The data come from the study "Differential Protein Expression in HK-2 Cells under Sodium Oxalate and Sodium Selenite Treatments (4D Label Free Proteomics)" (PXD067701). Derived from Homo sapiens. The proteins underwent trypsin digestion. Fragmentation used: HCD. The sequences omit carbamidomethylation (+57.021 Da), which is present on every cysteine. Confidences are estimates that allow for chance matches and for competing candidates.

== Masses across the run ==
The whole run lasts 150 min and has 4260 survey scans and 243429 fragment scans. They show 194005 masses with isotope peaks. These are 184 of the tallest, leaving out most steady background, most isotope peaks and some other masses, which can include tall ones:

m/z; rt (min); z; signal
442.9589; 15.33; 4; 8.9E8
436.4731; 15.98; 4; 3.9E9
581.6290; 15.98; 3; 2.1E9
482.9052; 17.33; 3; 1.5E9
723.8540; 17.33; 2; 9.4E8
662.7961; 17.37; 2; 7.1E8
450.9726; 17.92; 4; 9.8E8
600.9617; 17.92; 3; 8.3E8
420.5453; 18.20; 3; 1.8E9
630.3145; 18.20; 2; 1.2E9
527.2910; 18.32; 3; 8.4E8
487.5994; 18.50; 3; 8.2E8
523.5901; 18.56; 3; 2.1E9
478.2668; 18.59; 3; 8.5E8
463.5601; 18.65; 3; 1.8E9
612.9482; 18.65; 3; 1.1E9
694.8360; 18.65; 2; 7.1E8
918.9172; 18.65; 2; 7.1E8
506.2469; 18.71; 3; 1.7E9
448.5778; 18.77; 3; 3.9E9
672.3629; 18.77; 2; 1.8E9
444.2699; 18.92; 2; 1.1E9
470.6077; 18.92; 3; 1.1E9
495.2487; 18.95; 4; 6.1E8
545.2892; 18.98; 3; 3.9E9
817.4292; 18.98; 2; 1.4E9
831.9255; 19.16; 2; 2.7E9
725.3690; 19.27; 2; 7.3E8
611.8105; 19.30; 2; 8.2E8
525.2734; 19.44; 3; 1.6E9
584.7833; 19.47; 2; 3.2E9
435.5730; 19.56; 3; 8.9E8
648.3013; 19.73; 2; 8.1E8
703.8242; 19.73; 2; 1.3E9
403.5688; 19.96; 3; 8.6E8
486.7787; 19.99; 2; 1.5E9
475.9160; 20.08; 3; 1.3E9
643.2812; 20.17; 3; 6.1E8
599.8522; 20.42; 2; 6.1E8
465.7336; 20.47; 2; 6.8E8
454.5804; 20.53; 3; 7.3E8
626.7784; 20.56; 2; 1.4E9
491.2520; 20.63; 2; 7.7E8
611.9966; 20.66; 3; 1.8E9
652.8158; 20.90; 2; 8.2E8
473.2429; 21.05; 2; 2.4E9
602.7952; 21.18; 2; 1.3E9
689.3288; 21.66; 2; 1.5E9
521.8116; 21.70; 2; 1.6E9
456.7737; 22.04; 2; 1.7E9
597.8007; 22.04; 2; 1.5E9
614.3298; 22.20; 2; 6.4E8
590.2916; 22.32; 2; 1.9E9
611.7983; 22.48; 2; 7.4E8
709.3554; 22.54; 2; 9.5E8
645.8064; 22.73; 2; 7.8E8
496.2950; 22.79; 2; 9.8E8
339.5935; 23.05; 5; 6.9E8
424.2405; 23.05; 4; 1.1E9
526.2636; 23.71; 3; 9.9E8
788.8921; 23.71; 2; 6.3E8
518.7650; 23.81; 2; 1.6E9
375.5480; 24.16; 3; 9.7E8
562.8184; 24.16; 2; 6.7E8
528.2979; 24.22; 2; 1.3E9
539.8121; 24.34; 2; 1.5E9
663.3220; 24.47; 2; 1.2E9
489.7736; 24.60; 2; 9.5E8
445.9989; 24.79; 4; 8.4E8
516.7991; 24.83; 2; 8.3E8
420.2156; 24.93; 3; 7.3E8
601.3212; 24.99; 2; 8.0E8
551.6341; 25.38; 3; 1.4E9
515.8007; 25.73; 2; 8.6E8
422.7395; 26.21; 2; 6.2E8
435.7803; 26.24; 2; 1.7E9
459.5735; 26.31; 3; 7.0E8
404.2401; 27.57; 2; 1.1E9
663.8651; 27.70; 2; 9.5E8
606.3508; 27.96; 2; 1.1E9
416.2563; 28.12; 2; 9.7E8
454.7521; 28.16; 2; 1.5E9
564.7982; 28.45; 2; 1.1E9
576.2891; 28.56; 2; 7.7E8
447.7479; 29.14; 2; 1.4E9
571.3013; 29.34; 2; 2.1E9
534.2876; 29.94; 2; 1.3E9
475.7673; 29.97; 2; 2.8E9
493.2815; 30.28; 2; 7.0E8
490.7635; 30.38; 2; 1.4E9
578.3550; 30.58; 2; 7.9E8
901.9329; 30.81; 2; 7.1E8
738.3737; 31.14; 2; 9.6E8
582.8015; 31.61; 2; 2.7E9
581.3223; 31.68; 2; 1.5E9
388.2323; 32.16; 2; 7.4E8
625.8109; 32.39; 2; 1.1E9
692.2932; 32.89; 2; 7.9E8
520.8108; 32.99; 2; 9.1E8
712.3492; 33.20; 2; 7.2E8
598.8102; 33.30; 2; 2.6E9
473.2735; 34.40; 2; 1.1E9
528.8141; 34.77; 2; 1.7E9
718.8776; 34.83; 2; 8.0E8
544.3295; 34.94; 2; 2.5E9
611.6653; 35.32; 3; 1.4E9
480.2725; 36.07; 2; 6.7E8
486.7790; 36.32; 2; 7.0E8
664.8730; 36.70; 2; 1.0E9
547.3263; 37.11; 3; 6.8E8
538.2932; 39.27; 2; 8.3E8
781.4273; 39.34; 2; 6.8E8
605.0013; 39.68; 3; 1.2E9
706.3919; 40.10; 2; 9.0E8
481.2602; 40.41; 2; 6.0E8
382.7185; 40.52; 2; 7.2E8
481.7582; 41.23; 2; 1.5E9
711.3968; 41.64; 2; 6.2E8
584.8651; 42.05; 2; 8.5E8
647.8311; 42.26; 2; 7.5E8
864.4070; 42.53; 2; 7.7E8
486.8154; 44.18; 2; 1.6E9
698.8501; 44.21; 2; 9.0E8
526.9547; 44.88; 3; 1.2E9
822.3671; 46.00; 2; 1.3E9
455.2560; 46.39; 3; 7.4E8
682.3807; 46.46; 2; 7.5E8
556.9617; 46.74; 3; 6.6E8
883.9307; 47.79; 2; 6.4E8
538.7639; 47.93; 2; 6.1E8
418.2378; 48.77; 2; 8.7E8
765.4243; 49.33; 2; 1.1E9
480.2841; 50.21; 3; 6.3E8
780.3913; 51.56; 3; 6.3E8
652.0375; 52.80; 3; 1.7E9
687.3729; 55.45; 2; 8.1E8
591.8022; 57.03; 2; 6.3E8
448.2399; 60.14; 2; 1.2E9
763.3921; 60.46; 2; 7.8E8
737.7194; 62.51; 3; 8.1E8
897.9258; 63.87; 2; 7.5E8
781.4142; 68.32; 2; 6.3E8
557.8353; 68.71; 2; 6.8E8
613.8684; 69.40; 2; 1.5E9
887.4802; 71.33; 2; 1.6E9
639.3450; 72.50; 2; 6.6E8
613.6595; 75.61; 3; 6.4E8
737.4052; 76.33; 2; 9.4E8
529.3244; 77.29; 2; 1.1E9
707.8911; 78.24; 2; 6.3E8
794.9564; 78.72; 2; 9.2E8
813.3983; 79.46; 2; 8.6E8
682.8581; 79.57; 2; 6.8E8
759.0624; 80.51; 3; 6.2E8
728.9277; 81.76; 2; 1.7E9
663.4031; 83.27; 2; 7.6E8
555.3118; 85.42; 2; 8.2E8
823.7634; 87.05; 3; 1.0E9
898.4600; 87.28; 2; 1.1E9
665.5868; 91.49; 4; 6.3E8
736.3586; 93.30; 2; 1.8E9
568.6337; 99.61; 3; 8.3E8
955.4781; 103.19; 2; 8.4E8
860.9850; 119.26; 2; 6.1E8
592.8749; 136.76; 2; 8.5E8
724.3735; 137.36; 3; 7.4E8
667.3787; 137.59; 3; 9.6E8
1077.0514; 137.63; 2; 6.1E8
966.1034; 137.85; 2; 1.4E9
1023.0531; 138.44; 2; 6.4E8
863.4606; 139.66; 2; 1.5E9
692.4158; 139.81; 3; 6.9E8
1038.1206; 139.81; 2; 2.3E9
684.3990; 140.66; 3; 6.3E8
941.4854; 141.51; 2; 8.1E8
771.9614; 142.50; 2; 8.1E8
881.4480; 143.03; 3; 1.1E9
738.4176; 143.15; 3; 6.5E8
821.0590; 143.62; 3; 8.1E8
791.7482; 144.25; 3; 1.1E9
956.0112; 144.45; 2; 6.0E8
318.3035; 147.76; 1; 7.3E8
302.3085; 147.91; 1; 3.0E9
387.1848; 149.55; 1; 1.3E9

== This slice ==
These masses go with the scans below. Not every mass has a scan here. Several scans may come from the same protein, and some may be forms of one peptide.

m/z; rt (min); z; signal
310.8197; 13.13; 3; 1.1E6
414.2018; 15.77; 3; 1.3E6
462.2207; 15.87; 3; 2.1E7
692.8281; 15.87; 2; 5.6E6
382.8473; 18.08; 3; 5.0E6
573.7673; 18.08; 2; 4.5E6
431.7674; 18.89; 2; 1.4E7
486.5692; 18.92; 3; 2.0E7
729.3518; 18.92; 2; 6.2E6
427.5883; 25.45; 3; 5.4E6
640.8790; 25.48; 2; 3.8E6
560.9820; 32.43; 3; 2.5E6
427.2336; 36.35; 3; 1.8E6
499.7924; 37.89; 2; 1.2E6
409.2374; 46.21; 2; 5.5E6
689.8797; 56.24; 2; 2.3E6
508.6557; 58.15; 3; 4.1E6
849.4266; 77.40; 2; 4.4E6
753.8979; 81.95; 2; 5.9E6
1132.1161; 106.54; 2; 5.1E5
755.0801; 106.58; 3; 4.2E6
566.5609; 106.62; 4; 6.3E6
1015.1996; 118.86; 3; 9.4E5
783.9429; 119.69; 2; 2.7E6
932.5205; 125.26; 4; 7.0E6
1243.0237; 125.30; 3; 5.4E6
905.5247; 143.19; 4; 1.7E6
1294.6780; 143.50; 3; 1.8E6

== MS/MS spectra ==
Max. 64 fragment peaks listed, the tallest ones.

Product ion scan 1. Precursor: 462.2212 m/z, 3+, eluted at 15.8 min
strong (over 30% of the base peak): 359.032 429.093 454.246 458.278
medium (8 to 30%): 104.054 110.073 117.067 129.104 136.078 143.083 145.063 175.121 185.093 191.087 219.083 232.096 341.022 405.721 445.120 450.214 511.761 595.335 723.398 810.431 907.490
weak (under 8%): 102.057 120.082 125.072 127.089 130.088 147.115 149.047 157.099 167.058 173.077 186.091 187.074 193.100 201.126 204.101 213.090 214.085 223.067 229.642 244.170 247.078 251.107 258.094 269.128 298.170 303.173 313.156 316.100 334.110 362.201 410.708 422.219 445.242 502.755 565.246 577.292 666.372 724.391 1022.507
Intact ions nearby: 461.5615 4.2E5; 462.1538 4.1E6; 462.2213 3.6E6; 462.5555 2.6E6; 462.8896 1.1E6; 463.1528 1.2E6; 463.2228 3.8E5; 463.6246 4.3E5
Fragment matches: 175.12 y1, 458.28 y4, 229.64 y4++, 595.34 y5, 298.17 y5++, 666.37 y6, 723.40 y7, 362.20 y7++, 810.43 y8, 405.72 y8++, 907.49 y9, 454.25 y9++, 1022.51 y10, 511.76 y10++, 145.06 b2, 232.10 b3, 445.24 y9-H2O++, 502.76 y10-H2O++, 214.09 b3-H2O, 117.07 a2, 204.10 a3, 157.10 internal PS-CO, 185.09 internal PS, 191.09 internal SM-CO, 213.09 internal DP, 219.08 internal SM, 247.08 internal MD, 313.16 internal PSGA, 316.10 internal SMD-H2O, 334.11 internal SMD, 450.21 internal PSGAH, 104.05 imm M, 110.07 imm H
Possible identities:
- SGSMDPSGAHPSVR [0.99]

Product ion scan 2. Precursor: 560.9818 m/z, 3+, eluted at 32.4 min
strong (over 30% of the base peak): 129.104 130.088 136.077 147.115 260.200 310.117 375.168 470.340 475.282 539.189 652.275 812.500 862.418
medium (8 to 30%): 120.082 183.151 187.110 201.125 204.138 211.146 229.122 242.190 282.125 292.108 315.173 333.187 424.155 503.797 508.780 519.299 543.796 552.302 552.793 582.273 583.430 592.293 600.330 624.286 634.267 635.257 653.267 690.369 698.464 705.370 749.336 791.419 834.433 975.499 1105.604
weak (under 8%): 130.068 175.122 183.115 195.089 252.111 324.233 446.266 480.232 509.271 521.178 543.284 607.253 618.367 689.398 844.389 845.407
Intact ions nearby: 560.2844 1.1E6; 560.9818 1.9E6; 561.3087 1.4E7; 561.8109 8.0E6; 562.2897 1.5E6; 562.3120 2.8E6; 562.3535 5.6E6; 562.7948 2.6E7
Fragment matches: 175.12 y1, 333.19 y3, 519.30 y5, 618.37 y6, 689.40 y7, 1105.60 y11, 791.42 y15++, 187.11 b2, 315.17 y3-H2O, 834.43 y8-H2O, 975.50 b9-NH3, 120.08 imm F, 136.08 imm Y
Possible identities:
- VSNFKPGVYAVSVTGR [0.90]

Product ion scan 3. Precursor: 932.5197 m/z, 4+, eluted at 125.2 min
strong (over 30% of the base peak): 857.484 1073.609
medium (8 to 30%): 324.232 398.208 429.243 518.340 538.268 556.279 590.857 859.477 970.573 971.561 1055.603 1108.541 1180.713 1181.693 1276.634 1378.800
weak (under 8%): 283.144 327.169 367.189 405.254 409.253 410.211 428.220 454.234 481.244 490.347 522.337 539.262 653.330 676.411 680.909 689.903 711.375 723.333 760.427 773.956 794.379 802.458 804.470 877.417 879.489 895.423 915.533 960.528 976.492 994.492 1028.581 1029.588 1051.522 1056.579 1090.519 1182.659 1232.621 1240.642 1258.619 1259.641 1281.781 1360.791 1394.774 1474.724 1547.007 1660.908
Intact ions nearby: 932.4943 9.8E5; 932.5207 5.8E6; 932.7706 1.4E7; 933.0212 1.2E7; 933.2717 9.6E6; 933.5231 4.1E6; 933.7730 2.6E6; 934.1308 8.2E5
Fragment matches: 760.43 y8, 857.48 y9, 429.24 y9++, 970.57 y10, 1180.71 y12, 590.86 y12++, 1378.80 y14, 689.90 y14++, 773.96 y16++, 802.46 y17++, 1660.91 y18, 327.17 b4, 428.22 b5, 556.28 b6, 653.33 b7, 960.53 b10, 1073.61 b11, 1360.79 y14-H2O, 680.91 y14-H2O++, 410.21 b5-H2O, 538.27 b6-H2O, 1055.60 b11-H2O, 1056.58 b11-NH3, 283.14 internal GGPA, 324.23 internal PLL, 398.21 internal PATQ, 405.25 internal PPPL, 454.23 internal PPSAT, 518.34 internal PPPLL, 522.34 internal PTPLL
Possible identities:
- ASPATQPPPLLPPSATGPDATVGGPAPTPLLPPSATASVK [0.90]

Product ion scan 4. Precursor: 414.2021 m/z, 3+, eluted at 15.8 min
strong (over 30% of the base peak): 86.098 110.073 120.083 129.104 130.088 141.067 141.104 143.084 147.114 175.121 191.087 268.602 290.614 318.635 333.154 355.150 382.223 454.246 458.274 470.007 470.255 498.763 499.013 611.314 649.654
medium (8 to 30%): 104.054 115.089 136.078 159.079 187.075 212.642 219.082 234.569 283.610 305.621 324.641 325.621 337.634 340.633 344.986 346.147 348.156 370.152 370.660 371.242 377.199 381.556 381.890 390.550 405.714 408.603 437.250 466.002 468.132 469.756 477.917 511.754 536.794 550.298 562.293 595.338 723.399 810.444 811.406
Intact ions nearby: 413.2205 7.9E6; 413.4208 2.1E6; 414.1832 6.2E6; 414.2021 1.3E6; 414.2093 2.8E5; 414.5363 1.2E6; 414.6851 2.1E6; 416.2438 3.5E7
Compared with scan 1, the neutral mass is about 144.06 Da lighter. The peaks in common include that scan's y1, y4, y5, y7, y8++, y9++ and y10++.
Fragment matches: 175.12 y1, 458.27 y4, 595.34 y5, 723.40 y7, 405.71 y8++, 454.25 y9++, 511.75 y10++, 219.08 b2, 191.09 a2, 104.05 imm M, 110.07 imm H
Possible identities:
- SMDPSGAHPSVR [0.95]

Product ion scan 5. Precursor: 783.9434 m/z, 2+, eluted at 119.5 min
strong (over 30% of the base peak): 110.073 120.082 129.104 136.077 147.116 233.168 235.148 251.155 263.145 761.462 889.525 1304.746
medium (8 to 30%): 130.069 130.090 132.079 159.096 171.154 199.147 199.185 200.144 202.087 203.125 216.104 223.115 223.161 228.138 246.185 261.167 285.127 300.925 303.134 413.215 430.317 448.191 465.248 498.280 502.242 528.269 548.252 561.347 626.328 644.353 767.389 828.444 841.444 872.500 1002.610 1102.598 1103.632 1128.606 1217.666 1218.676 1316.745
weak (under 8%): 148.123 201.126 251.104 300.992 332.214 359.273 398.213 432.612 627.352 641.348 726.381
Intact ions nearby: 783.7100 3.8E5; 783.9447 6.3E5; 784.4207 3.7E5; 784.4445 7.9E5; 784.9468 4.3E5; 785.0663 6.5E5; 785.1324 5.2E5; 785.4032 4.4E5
Fragment matches: 147.12 y1, 246.19 y2, 359.27 y3, 561.35 y5, 761.46 y7, 889.53 y8, 1002.61 y9, 1103.63 y10, 1304.75 y12, 263.15 b2, 129.10 y1-H2O, 130.09 y1-NH3, 872.50 y8-NH3, 644.35 y12-NH3++, 235.15 a2, 303.13 internal SNT, 136.08 imm Y
Possible identities:
- VYSNTIQSIMAIVK [0.99]

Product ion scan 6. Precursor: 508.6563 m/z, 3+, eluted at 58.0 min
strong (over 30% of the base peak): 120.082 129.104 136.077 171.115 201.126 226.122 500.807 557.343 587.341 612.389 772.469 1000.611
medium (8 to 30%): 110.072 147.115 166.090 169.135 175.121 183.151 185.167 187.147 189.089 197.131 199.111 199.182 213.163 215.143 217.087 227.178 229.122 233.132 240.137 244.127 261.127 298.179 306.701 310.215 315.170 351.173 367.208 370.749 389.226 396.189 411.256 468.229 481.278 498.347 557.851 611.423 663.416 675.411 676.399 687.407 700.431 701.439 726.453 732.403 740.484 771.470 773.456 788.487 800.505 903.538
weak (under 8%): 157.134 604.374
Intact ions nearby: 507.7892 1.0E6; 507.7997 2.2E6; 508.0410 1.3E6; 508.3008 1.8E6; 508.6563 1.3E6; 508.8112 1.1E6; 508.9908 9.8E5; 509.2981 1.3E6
Fragment matches: 175.12 y1, 612.39 y5, 306.70 y5++, 740.48 y6, 370.75 y6++, 903.54 y7, 1000.61 y8, 500.81 y8++, 557.34 y9++, 663.42 y11++, 199.11 b2, 298.18 b3, 411.26 b4, 675.41 b12++, 171.12 a2, 310.22 internal PVL, 136.08 imm Y
Possible identities:
- TPVLLPYKPQVIR [0.99]

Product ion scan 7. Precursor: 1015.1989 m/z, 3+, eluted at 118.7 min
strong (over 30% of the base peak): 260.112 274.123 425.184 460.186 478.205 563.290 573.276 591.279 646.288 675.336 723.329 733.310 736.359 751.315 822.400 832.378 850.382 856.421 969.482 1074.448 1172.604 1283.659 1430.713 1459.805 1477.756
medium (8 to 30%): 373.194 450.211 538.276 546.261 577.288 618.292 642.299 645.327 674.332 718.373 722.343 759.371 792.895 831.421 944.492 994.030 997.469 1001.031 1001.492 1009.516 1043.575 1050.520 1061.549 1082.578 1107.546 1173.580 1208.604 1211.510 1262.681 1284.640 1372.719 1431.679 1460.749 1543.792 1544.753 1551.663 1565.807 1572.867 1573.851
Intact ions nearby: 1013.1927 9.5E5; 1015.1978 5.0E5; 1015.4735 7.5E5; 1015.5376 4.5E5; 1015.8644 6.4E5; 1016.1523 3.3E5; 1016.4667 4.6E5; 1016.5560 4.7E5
Fragment matches: 831.42 y7, 944.49 y8, 1043.58 y9, 1172.60 y10, 1372.72 y12, 1572.87 y14, 736.36 b12++, 792.90 b13++, 1050.52 b18++, 1009.52 p-NH3+++
Possible identities:
- LIDHLHNCPSFHLSSIEVLILDEADR [0.90]

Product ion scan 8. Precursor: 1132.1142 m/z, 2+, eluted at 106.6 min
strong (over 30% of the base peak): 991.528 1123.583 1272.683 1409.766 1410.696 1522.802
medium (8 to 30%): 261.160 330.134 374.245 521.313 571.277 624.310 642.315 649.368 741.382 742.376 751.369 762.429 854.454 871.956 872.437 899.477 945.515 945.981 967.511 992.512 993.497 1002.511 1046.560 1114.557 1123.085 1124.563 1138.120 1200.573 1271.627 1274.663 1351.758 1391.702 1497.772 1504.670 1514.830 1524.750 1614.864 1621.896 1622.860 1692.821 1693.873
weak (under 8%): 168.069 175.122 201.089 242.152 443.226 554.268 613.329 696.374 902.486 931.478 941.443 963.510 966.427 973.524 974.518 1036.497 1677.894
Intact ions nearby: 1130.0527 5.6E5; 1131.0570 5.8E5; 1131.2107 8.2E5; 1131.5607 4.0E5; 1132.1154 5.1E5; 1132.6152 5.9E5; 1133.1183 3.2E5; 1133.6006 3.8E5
Fragment matches: 261.16 y3, 374.25 y4, 521.31 y5, 649.37 y6, 1272.68 y11, 1409.77 y12, 1522.80 y13, 1621.90 y14, 201.09 b2, 330.13 b3, 443.23 b4, 571.28 b5, 642.32 b6, 741.38 b7, 854.45 b8, 991.53 b9, 751.37 b13++, 1614.86 b14, 871.96 b15++, 696.37 y12-H2O++, 902.49 y16-NH3++, 624.31 b6-H2O, 973.52 b9-H2O, 974.52 b9-NH3, 1200.57 b11-NH3, 742.38 b13-H2O++, 993.50 b17-NH3++, 1123.09 p-H2O++, 1123.58 p-NH3++, 242.15 internal LQ
Possible identities:
- EAELQAVLHPEFHIQFLGGK [0.99]

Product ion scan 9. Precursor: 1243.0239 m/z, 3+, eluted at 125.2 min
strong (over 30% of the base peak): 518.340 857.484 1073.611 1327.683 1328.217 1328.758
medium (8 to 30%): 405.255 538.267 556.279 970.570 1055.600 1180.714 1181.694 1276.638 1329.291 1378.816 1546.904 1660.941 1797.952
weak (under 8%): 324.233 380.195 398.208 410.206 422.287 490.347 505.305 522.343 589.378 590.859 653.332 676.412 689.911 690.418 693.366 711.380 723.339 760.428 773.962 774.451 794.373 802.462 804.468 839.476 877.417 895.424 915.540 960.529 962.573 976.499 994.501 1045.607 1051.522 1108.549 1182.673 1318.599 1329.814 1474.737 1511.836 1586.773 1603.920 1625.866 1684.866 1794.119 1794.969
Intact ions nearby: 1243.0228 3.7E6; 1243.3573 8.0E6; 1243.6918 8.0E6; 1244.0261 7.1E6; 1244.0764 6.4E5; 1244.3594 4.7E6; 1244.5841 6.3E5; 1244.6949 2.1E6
Same neutral mass as scan 3, at another charge and at about the same time. The peaks in common include scan 3's y10, y12, y12++, y14, y14++, y16++, y17++ and y18.
Fragment matches: 505.31 y5, 760.43 y8, 857.48 y9, 970.57 y10, 1180.71 y12, 590.86 y12++, 1378.82 y14, 689.91 y14++, 1546.90 y16, 773.96 y16++, 1603.92 y17, 802.46 y17++, 1660.94 y18, 556.28 b6, 653.33 b7, 960.53 b10, 1073.61 b11, 839.48 y9-H2O, 410.21 b5-H2O, 538.27 b6-H2O, 1055.60 b11-H2O, 324.23 internal PLL, 398.21 internal PATQ, 405.26 internal PPPL, 518.34 internal PPPLL, 690.42 y14++ M+1
Possible identities:
- ASPATQPPPLLPPSATGPDATVGGPAPTPLLPPSATASVK [0.90]

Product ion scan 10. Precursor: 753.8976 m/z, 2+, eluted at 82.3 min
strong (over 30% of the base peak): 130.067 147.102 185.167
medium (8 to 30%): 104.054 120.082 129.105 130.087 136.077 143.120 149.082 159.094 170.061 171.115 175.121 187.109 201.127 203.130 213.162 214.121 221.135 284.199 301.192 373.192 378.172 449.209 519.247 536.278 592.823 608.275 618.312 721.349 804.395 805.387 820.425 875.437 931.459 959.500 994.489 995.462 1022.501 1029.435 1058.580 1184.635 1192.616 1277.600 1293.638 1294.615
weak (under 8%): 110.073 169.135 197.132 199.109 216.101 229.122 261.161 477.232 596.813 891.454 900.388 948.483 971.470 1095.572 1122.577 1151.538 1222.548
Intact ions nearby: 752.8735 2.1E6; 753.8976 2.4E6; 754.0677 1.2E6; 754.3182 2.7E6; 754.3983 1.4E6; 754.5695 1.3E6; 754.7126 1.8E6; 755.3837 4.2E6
Fragment matches: 959.50 y8, 1058.58 y9, 378.17 b3, 449.21 b4, 130.09 y1-NH3, 187.11 a2, 136.08 imm Y
Possible identities:
- DVYAVLQLEAEEK [0.90]

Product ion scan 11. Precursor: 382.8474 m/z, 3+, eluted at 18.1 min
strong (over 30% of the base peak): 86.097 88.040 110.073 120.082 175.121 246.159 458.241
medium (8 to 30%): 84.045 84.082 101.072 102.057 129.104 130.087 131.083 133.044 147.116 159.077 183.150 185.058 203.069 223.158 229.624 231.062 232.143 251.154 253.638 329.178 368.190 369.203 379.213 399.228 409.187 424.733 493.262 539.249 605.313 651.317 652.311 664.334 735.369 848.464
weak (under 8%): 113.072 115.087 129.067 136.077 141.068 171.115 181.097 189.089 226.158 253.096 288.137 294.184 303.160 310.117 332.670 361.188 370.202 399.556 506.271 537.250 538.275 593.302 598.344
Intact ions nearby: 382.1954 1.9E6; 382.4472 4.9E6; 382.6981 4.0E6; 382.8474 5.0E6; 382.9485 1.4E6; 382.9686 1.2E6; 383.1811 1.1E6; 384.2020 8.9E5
Fragment matches: 175.12 y1, 232.14 y2, 379.21 y3, 539.25 y4, 253.10 b2, 310.12 b3, 409.19 b4, 537.25 b5, 88.04 a1, 84.05 imm Q-NH3, 101.07 imm Q, 110.07 imm H, 120.08 imm F, 133.04 imm C(cam)
Possible identities:
- DHGVQACFGR [0.98]

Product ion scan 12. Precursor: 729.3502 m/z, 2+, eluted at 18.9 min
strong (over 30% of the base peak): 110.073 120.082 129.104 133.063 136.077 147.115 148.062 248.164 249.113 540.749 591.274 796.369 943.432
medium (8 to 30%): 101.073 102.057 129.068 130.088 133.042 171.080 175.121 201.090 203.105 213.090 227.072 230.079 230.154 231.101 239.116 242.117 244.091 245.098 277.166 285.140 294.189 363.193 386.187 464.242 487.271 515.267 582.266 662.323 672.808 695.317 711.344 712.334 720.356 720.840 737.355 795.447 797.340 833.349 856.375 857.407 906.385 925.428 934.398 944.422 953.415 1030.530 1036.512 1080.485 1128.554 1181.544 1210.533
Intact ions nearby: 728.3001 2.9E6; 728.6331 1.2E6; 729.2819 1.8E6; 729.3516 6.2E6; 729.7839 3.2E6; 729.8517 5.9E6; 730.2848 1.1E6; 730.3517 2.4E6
Fragment matches: 147.12 y1, 248.16 y2, 363.19 y3, 464.24 y4, 695.32 y6, 796.37 y7, 943.43 y8, 1080.49 y9, 540.75 y9++, 1181.54 y10, 591.27 y10++, 672.81 y11++, 515.27 b4, 1210.53 b10, 129.10 y1-H2O, 130.09 y1-NH3, 230.15 y2-H2O, 925.43 y8-H2O, 582.27 y10-H2O++, 487.27 a4, 720.84 p-NH3++, 239.12 internal TH, 285.14 internal HF, 386.19 internal THF, 110.07 imm H, 120.08 imm F, 136.08 imm Y
Possible identities:
- IYTHFTCATDTK [0.99]

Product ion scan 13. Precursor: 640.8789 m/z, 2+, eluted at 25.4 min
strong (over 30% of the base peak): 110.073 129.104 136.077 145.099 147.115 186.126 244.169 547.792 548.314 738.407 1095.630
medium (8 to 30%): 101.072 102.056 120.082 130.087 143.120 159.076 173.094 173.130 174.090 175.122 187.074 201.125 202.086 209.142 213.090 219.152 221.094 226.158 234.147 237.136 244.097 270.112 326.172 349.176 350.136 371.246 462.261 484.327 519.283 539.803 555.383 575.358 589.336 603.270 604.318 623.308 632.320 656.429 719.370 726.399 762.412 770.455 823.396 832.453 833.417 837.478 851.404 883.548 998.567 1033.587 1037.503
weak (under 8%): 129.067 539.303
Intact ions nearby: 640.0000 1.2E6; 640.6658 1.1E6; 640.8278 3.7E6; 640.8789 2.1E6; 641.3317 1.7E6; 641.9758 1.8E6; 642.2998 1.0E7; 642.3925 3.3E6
Fragment matches: 175.12 y1, 371.25 y3, 484.33 y4, 770.46 y7, 883.55 y8, 998.57 y9, 1095.63 y10, 548.31 y10++, 186.13 b2, 726.40 b7, 539.30 y10-H2O++, 539.80 y10-NH3++, 326.17 internal PDL
Possible identities:
- GKPDLNTALPVR [0.99]

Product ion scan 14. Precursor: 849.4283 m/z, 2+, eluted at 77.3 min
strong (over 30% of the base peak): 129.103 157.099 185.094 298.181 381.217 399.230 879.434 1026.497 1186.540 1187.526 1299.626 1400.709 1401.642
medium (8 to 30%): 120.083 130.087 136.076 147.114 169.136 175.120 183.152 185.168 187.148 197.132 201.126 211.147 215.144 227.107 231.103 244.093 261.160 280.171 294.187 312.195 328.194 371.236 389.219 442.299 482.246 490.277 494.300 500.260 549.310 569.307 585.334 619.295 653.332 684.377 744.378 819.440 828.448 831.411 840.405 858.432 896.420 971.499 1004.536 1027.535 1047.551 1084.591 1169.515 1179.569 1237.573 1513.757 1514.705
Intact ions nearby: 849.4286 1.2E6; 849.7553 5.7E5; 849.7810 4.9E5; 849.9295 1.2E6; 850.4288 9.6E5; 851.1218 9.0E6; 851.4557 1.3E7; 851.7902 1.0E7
Fragment matches: 147.11 y1, 261.16 y2, 389.22 y4, 490.28 y5, 653.33 y6, 879.43 y8, 1026.50 y9, 1186.54 y10, 1299.63 y11, 1513.76 y13, 185.09 b2, 298.18 b3, 399.23 b4, 129.10 y1-H2O, 130.09 y1-NH3, 1169.52 y10-NH3, 280.17 b3-H2O, 381.22 b4-H2O, 494.30 b5-H2O, 157.10 a2, 371.24 a4, 840.41 p-H2O++, 183.15 internal PL-CO, 187.15 internal LT-CO, 197.13 internal LT-H2O, 211.15 internal PL, 215.14 internal LT, 227.11 internal PE, 294.19 internal PLT-H2O, 312.20 internal PLT, 120.08 imm F, 136.08 imm Y
Possible identities:
- SPLTICFPEYTGANK [0.99]

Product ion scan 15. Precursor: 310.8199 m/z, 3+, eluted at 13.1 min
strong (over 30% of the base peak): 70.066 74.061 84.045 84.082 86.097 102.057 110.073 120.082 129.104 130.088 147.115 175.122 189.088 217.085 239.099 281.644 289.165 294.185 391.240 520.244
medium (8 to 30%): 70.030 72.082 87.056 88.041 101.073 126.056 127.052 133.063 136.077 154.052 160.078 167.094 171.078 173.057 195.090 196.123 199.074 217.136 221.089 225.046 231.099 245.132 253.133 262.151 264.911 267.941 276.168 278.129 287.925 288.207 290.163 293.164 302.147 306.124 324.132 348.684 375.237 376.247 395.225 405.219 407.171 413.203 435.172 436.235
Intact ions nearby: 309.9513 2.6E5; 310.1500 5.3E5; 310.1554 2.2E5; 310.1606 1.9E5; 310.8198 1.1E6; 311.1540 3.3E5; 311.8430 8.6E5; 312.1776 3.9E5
Fragment matches: 147.12 y1, 74.06 y1++, 294.19 y2, 391.24 y3, 196.12 y3++, 293.16 y5++, 217.09 b2, 129.10 y1-H2O, 130.09 y1-NH3, 348.68 y6-H2O++, 199.07 b2-H2O, 189.09 a2, 306.12 internal EGH-H2O, 324.13 internal EGH, 70.07 imm P, 84.05 imm E-H2O, 84.08 imm K-NH3, 88.04 imm D, 102.06 imm E, 110.07 imm H, 120.08 imm F
Possible identities:
- TDEGHPFK [0.55]
- SEEGHPFK [0.05]
Different peptides fit this precursor.

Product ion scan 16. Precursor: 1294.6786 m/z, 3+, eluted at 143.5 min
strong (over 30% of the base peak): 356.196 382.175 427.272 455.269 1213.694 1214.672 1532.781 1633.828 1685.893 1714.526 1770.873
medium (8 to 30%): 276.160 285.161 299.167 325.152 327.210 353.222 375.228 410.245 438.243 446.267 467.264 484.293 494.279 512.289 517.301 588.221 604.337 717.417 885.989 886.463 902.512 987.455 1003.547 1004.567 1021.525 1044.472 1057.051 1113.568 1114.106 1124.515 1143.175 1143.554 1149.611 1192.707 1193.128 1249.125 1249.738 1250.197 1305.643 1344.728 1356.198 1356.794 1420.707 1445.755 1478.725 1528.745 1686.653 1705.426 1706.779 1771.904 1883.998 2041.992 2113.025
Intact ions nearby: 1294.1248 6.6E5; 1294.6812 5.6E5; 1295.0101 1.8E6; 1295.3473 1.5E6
Fragment matches: 276.16 y2, 375.23 y3, 446.27 y4, 517.30 y5, 604.34 y6, 717.42 y7, 902.51 y9, 1003.55 y10, 1213.69 y12, 1344.73 y13, 1445.76 y14, 1532.78 y15, 1633.83 y16, 1770.87 y17, 1884.00 y18, 1021.53 y20++, 1057.05 y21++, 299.17 b3, 356.20 b4, 455.27 b5, 512.29 b6, 438.24 b5-NH3, 494.28 b6-H2O, 427.27 a5, 484.29 a6
Possible identities:
- GLQGVGPGCTDETLLSAIASALHTSTMPITGQLSAAVEK [0.99]

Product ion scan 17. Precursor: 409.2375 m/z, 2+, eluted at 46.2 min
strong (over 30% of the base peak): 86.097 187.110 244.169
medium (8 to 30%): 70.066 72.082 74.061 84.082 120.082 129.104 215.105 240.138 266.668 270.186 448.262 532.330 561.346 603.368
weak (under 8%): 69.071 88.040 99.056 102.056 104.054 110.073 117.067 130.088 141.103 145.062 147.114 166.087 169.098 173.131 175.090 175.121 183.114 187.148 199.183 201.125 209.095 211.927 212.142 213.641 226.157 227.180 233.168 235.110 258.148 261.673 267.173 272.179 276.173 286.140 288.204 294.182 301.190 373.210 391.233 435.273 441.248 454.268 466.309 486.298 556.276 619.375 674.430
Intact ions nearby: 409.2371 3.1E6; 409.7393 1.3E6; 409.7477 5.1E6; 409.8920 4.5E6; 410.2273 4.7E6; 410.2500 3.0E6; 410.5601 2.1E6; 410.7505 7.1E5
Fragment matches: 175.12 y1, 288.20 y2, 435.27 y3, 532.33 y4, 266.67 y4++, 603.37 y5, 215.11 b2, 286.14 b3, 88.04 a1, 187.11 a2, 258.15 a3, 141.10 internal AP-CO, 169.10 internal AP, 70.07 imm P, 72.08 imm V, 86.10 imm L/I, 120.08 imm F
Possible identities:
- DVAPFLR [0.95]

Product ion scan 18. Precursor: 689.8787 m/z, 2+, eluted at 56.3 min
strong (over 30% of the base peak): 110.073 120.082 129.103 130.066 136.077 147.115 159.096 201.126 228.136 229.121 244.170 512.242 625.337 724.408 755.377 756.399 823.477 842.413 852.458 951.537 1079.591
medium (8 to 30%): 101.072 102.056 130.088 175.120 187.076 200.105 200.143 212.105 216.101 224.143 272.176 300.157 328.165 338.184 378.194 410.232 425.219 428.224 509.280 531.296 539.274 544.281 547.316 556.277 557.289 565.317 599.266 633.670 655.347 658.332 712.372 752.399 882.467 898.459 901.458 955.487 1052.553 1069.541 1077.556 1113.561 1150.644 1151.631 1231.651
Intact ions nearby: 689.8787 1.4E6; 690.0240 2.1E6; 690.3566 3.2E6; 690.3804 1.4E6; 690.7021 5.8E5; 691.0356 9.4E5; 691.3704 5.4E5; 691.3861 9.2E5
Fragment matches: 175.12 y1, 338.18 y2, 425.22 y3, 625.34 y5, 724.41 y6, 823.48 y7, 951.54 y8, 1079.59 y9, 1150.64 y10, 229.12 b2, 300.16 b3, 428.22 b4, 556.28 b5, 655.35 b6, 531.30 y9-H2O++, 201.13 a2, 200.11 internal AQ, 200.14 internal QV-CO, 228.14 internal QV, 328.17 internal AQQ, 101.07 imm Q, 136.08 imm Y
Possible identities:
- DLAQQVVLSSYR [0.99]

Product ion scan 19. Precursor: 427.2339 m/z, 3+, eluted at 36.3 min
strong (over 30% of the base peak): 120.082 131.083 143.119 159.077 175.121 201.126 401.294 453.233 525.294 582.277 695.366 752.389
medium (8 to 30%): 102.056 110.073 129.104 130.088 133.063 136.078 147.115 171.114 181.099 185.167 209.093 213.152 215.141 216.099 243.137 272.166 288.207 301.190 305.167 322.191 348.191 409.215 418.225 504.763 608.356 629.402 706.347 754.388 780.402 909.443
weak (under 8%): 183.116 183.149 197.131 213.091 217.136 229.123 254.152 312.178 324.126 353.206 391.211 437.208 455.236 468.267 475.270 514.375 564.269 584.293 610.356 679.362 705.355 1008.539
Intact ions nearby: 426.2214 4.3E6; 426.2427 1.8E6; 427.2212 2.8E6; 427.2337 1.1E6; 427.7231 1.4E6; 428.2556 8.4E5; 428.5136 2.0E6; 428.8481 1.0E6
Fragment matches: 147.12 y1, 679.36 y5, 780.40 y6, 909.44 y7, 455.24 y7++, 1008.54 y8, 504.76 y8++, 159.08 b2, 272.17 b3, 129.10 y1-H2O, 130.09 y1-NH3, 254.15 b3-H2O, 131.08 a2, 102.06 imm E, 110.07 imm H, 120.08 imm F
Possible identities:
- TGIVETHFTFK [0.99]

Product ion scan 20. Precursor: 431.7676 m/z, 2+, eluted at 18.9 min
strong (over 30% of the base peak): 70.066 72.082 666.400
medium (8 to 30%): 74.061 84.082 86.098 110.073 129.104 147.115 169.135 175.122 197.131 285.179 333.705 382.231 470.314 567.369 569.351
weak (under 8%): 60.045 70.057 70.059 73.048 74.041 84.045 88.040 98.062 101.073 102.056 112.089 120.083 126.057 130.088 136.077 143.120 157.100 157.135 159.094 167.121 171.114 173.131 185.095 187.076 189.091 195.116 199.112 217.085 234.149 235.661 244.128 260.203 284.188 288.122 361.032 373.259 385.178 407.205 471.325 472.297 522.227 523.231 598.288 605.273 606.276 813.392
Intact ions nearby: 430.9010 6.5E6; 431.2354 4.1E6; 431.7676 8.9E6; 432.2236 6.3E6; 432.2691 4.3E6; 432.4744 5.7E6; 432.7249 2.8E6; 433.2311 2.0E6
Fragment matches: 175.12 y1, 472.30 y4, 569.35 y5, 285.18 y5++, 666.40 y6, 333.71 y6++, 382.23 y7++, 197.13 b2, 169.14 a2, 167.12 internal PP-CO, 171.11 internal PT-CO, 195.12 internal PP, 199.11 internal PT, 70.07 imm P, 72.08 imm V, 74.06 imm T, 112.09 imm R-NH3
Possible identities:
- VPPPPTVR [0.80]
- VPPPTPVR [0.20]
Different peptides fit this precursor.

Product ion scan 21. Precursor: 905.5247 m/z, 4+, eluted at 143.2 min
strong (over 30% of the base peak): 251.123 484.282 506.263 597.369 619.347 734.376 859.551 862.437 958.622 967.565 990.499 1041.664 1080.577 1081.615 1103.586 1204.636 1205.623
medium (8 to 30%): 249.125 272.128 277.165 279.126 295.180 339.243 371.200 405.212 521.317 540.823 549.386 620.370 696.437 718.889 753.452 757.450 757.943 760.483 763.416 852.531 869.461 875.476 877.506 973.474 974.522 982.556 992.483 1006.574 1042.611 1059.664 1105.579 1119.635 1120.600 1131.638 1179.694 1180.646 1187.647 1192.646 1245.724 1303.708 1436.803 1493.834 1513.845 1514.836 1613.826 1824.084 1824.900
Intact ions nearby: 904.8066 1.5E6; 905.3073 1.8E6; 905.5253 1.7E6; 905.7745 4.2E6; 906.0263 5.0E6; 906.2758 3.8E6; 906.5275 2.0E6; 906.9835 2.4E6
Fragment matches: 405.21 y3, 506.26 y4, 619.35 y5, 734.38 y6, 862.44 y7, 990.50 y8, 1103.59 y9, 1204.64 y10, 1303.71 y11, 1081.62 y19++, 875.48 b8, 973.47 y8-NH3, 967.57 y17-H2O++, 251.12 a2, 272.13 internal GVD, 339.24 internal PIK, 371.20 internal PVSS, 484.28 internal PVSSL, 521.32 internal PLPNV, 549.39 internal PIKPL, 597.37 internal PVSSLI
Possible identities:
- FMPVSSLIVGVDLVPIKPLPNVVTLQQDITTER [0.90]

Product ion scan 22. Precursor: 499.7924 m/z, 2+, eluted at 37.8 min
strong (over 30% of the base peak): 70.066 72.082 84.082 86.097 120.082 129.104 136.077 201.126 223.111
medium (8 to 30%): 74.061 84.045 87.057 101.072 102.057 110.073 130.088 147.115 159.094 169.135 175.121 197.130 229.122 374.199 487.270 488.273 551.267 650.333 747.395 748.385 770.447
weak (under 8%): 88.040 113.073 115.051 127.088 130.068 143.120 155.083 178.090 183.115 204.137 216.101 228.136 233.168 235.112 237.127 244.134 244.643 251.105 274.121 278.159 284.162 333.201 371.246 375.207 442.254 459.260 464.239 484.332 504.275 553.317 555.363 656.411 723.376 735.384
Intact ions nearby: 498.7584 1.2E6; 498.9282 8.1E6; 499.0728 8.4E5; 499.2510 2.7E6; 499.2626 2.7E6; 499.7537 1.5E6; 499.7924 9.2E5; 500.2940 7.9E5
Against scan 13, the neutral mass is about 282.17 Da lighter. Recurring here: scan 13's y1, y3, y4 and y7.
Fragment matches: 175.12 y1, 371.25 y3, 484.33 y4, 555.36 y5, 656.41 y6, 770.45 y7, 229.12 b2, 88.04 a1, 201.13 a2, 70.07 imm P, 72.08 imm V, 74.06 imm T, 86.10 imm L/I, 87.06 imm N
Possible identities:
- DLNTALPVR [0.75]

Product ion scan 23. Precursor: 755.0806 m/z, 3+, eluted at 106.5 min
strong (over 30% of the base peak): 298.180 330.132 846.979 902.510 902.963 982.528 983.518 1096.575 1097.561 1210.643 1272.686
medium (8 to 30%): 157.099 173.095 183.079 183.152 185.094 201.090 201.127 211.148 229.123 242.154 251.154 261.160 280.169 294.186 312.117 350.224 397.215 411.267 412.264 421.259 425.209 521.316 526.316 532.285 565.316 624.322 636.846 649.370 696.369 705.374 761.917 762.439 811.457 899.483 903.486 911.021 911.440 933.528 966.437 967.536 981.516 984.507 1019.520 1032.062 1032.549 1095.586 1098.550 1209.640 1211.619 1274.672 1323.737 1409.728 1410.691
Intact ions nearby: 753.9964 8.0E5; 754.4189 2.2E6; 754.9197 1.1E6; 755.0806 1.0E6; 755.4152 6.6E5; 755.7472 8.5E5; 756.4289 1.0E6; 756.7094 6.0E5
The same neutral mass as scan 8, at another charge and at about the same time. Shared peaks include scan 8's b2, b3, y3, y5, y6 and y11.
Fragment matches: 261.16 y3, 521.32 y5, 649.37 y6, 762.44 y7, 1272.69 y11, 636.85 y11++, 1409.73 y12, 705.37 y12++, 761.92 y13++, 811.46 y14++, 846.98 y15++, 967.54 y17++, 1032.06 y18++, 201.09 b2, 330.13 b3, 696.37 y12-H2O++, 183.08 b2-H2O, 312.12 b3-H2O, 425.21 b4-H2O, 173.10 a2, 421.26 internal AVLH, 624.32 internal PEFHI
Possible identities:
- EAELQAVLHPEFHIQFLGGK [0.99]

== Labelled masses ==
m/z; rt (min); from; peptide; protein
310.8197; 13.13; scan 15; TDEGHPFK (uncertain); -
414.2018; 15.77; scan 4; SMDPSGAHPSVR; KHDRBS1
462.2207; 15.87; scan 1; SGSMDPSGAHPSVR; KHDRBS1
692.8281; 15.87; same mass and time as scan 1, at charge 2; SGSMDPSGAHPSVR; KHDRBS1
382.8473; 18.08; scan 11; DHGVQACFGR; GNAI2
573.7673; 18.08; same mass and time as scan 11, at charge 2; DHGVQACFGR; GNAI2
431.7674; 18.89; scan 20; VPPPPTVR (uncertain); KHDRBS1, if the peptide is right
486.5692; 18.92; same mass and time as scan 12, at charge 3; IYTHFTCATDTK; GNAI2 (or a close relative)
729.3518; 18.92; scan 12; IYTHFTCATDTK; GNAI2 (or a close relative)
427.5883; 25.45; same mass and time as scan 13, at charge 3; GKPDLNTALPVR; MBD3
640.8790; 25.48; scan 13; GKPDLNTALPVR; MBD3
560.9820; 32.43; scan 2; VSNFKPGVYAVSVTGR; SUPT4H1
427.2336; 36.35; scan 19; TGIVETHFTFK; GNAI2 (or a close relative)
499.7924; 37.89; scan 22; DLNTALPVR (uncertain); MBD3, if the peptide is right
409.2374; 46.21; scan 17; DVAPFLR; DDX27
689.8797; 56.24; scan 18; DLAQQVVLSSYR; WDR77
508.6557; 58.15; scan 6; TPVLLPYKPQVIR; MMS19
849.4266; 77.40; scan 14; SPLTICFPEYTGANK; GNAI2
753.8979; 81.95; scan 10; DVYAVLQLEAEEK; DDX27
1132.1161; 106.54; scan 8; EAELQAVLHPEFHIQFLGGK; TBRG4
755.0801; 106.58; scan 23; EAELQAVLHPEFHIQFLGGK; TBRG4
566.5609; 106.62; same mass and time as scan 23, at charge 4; EAELQAVLHPEFHIQFLGGK; TBRG4
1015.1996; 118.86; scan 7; LIDHLHNCPSFHLSSIEVLILDEADR; DDX27
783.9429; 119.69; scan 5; VYSNTIQSIMAIVK; GNAI2
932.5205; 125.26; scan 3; ASPATQPPPLLPPSATGPDATVGGPAPTPLLPPSATASVK; KHDRBS1
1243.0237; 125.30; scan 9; ASPATQPPPLLPPSATGPDATVGGPAPTPLLPPSATASVK; KHDRBS1
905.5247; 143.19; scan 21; FMPVSSLIVGVDLVPIKPLPNVVTLQQDITTER; FTSJ3
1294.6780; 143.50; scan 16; GLQGVGPGCTDETLLSAIASALHTSTMPITGQLSAAVEK; MBD3

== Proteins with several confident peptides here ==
- Scans 1, 3, 4 and 9: 3 peptides of KH domain-containing, RNA-binding, signal transduction-associated protein 1 (KHDRBS1, Q07666). These scans cover residues 18-31 and 57-96 of its 443 residues. Scan 20 may belong here too.
- Scans 5, 11, 12, 14 and 19: 5 peptides of Guanine nucleotide-binding protein G(i) subunit alpha-2 (GNAI2, P04899). These scans cover residues 73-86, 134-143, 183-193, 282-296 and 320-331 of its 355 residues. 2 of the peptides could also come from a close relative.
- Scans 7, 10 and 17: 3 peptides of Probable ATP-dependent RNA helicase DDX27 (DDX27, Q96GQ7). These scans cover residues 319-344, 399-405 and 578-590 of its 765 residues.
- Scans 13 and 16: 2 peptides of Methyl-CpG-binding domain protein 3 (MBD3, O95983). These scans cover residues 91-102 and 164-202 of its 291 residues. Scan 22 may belong here too.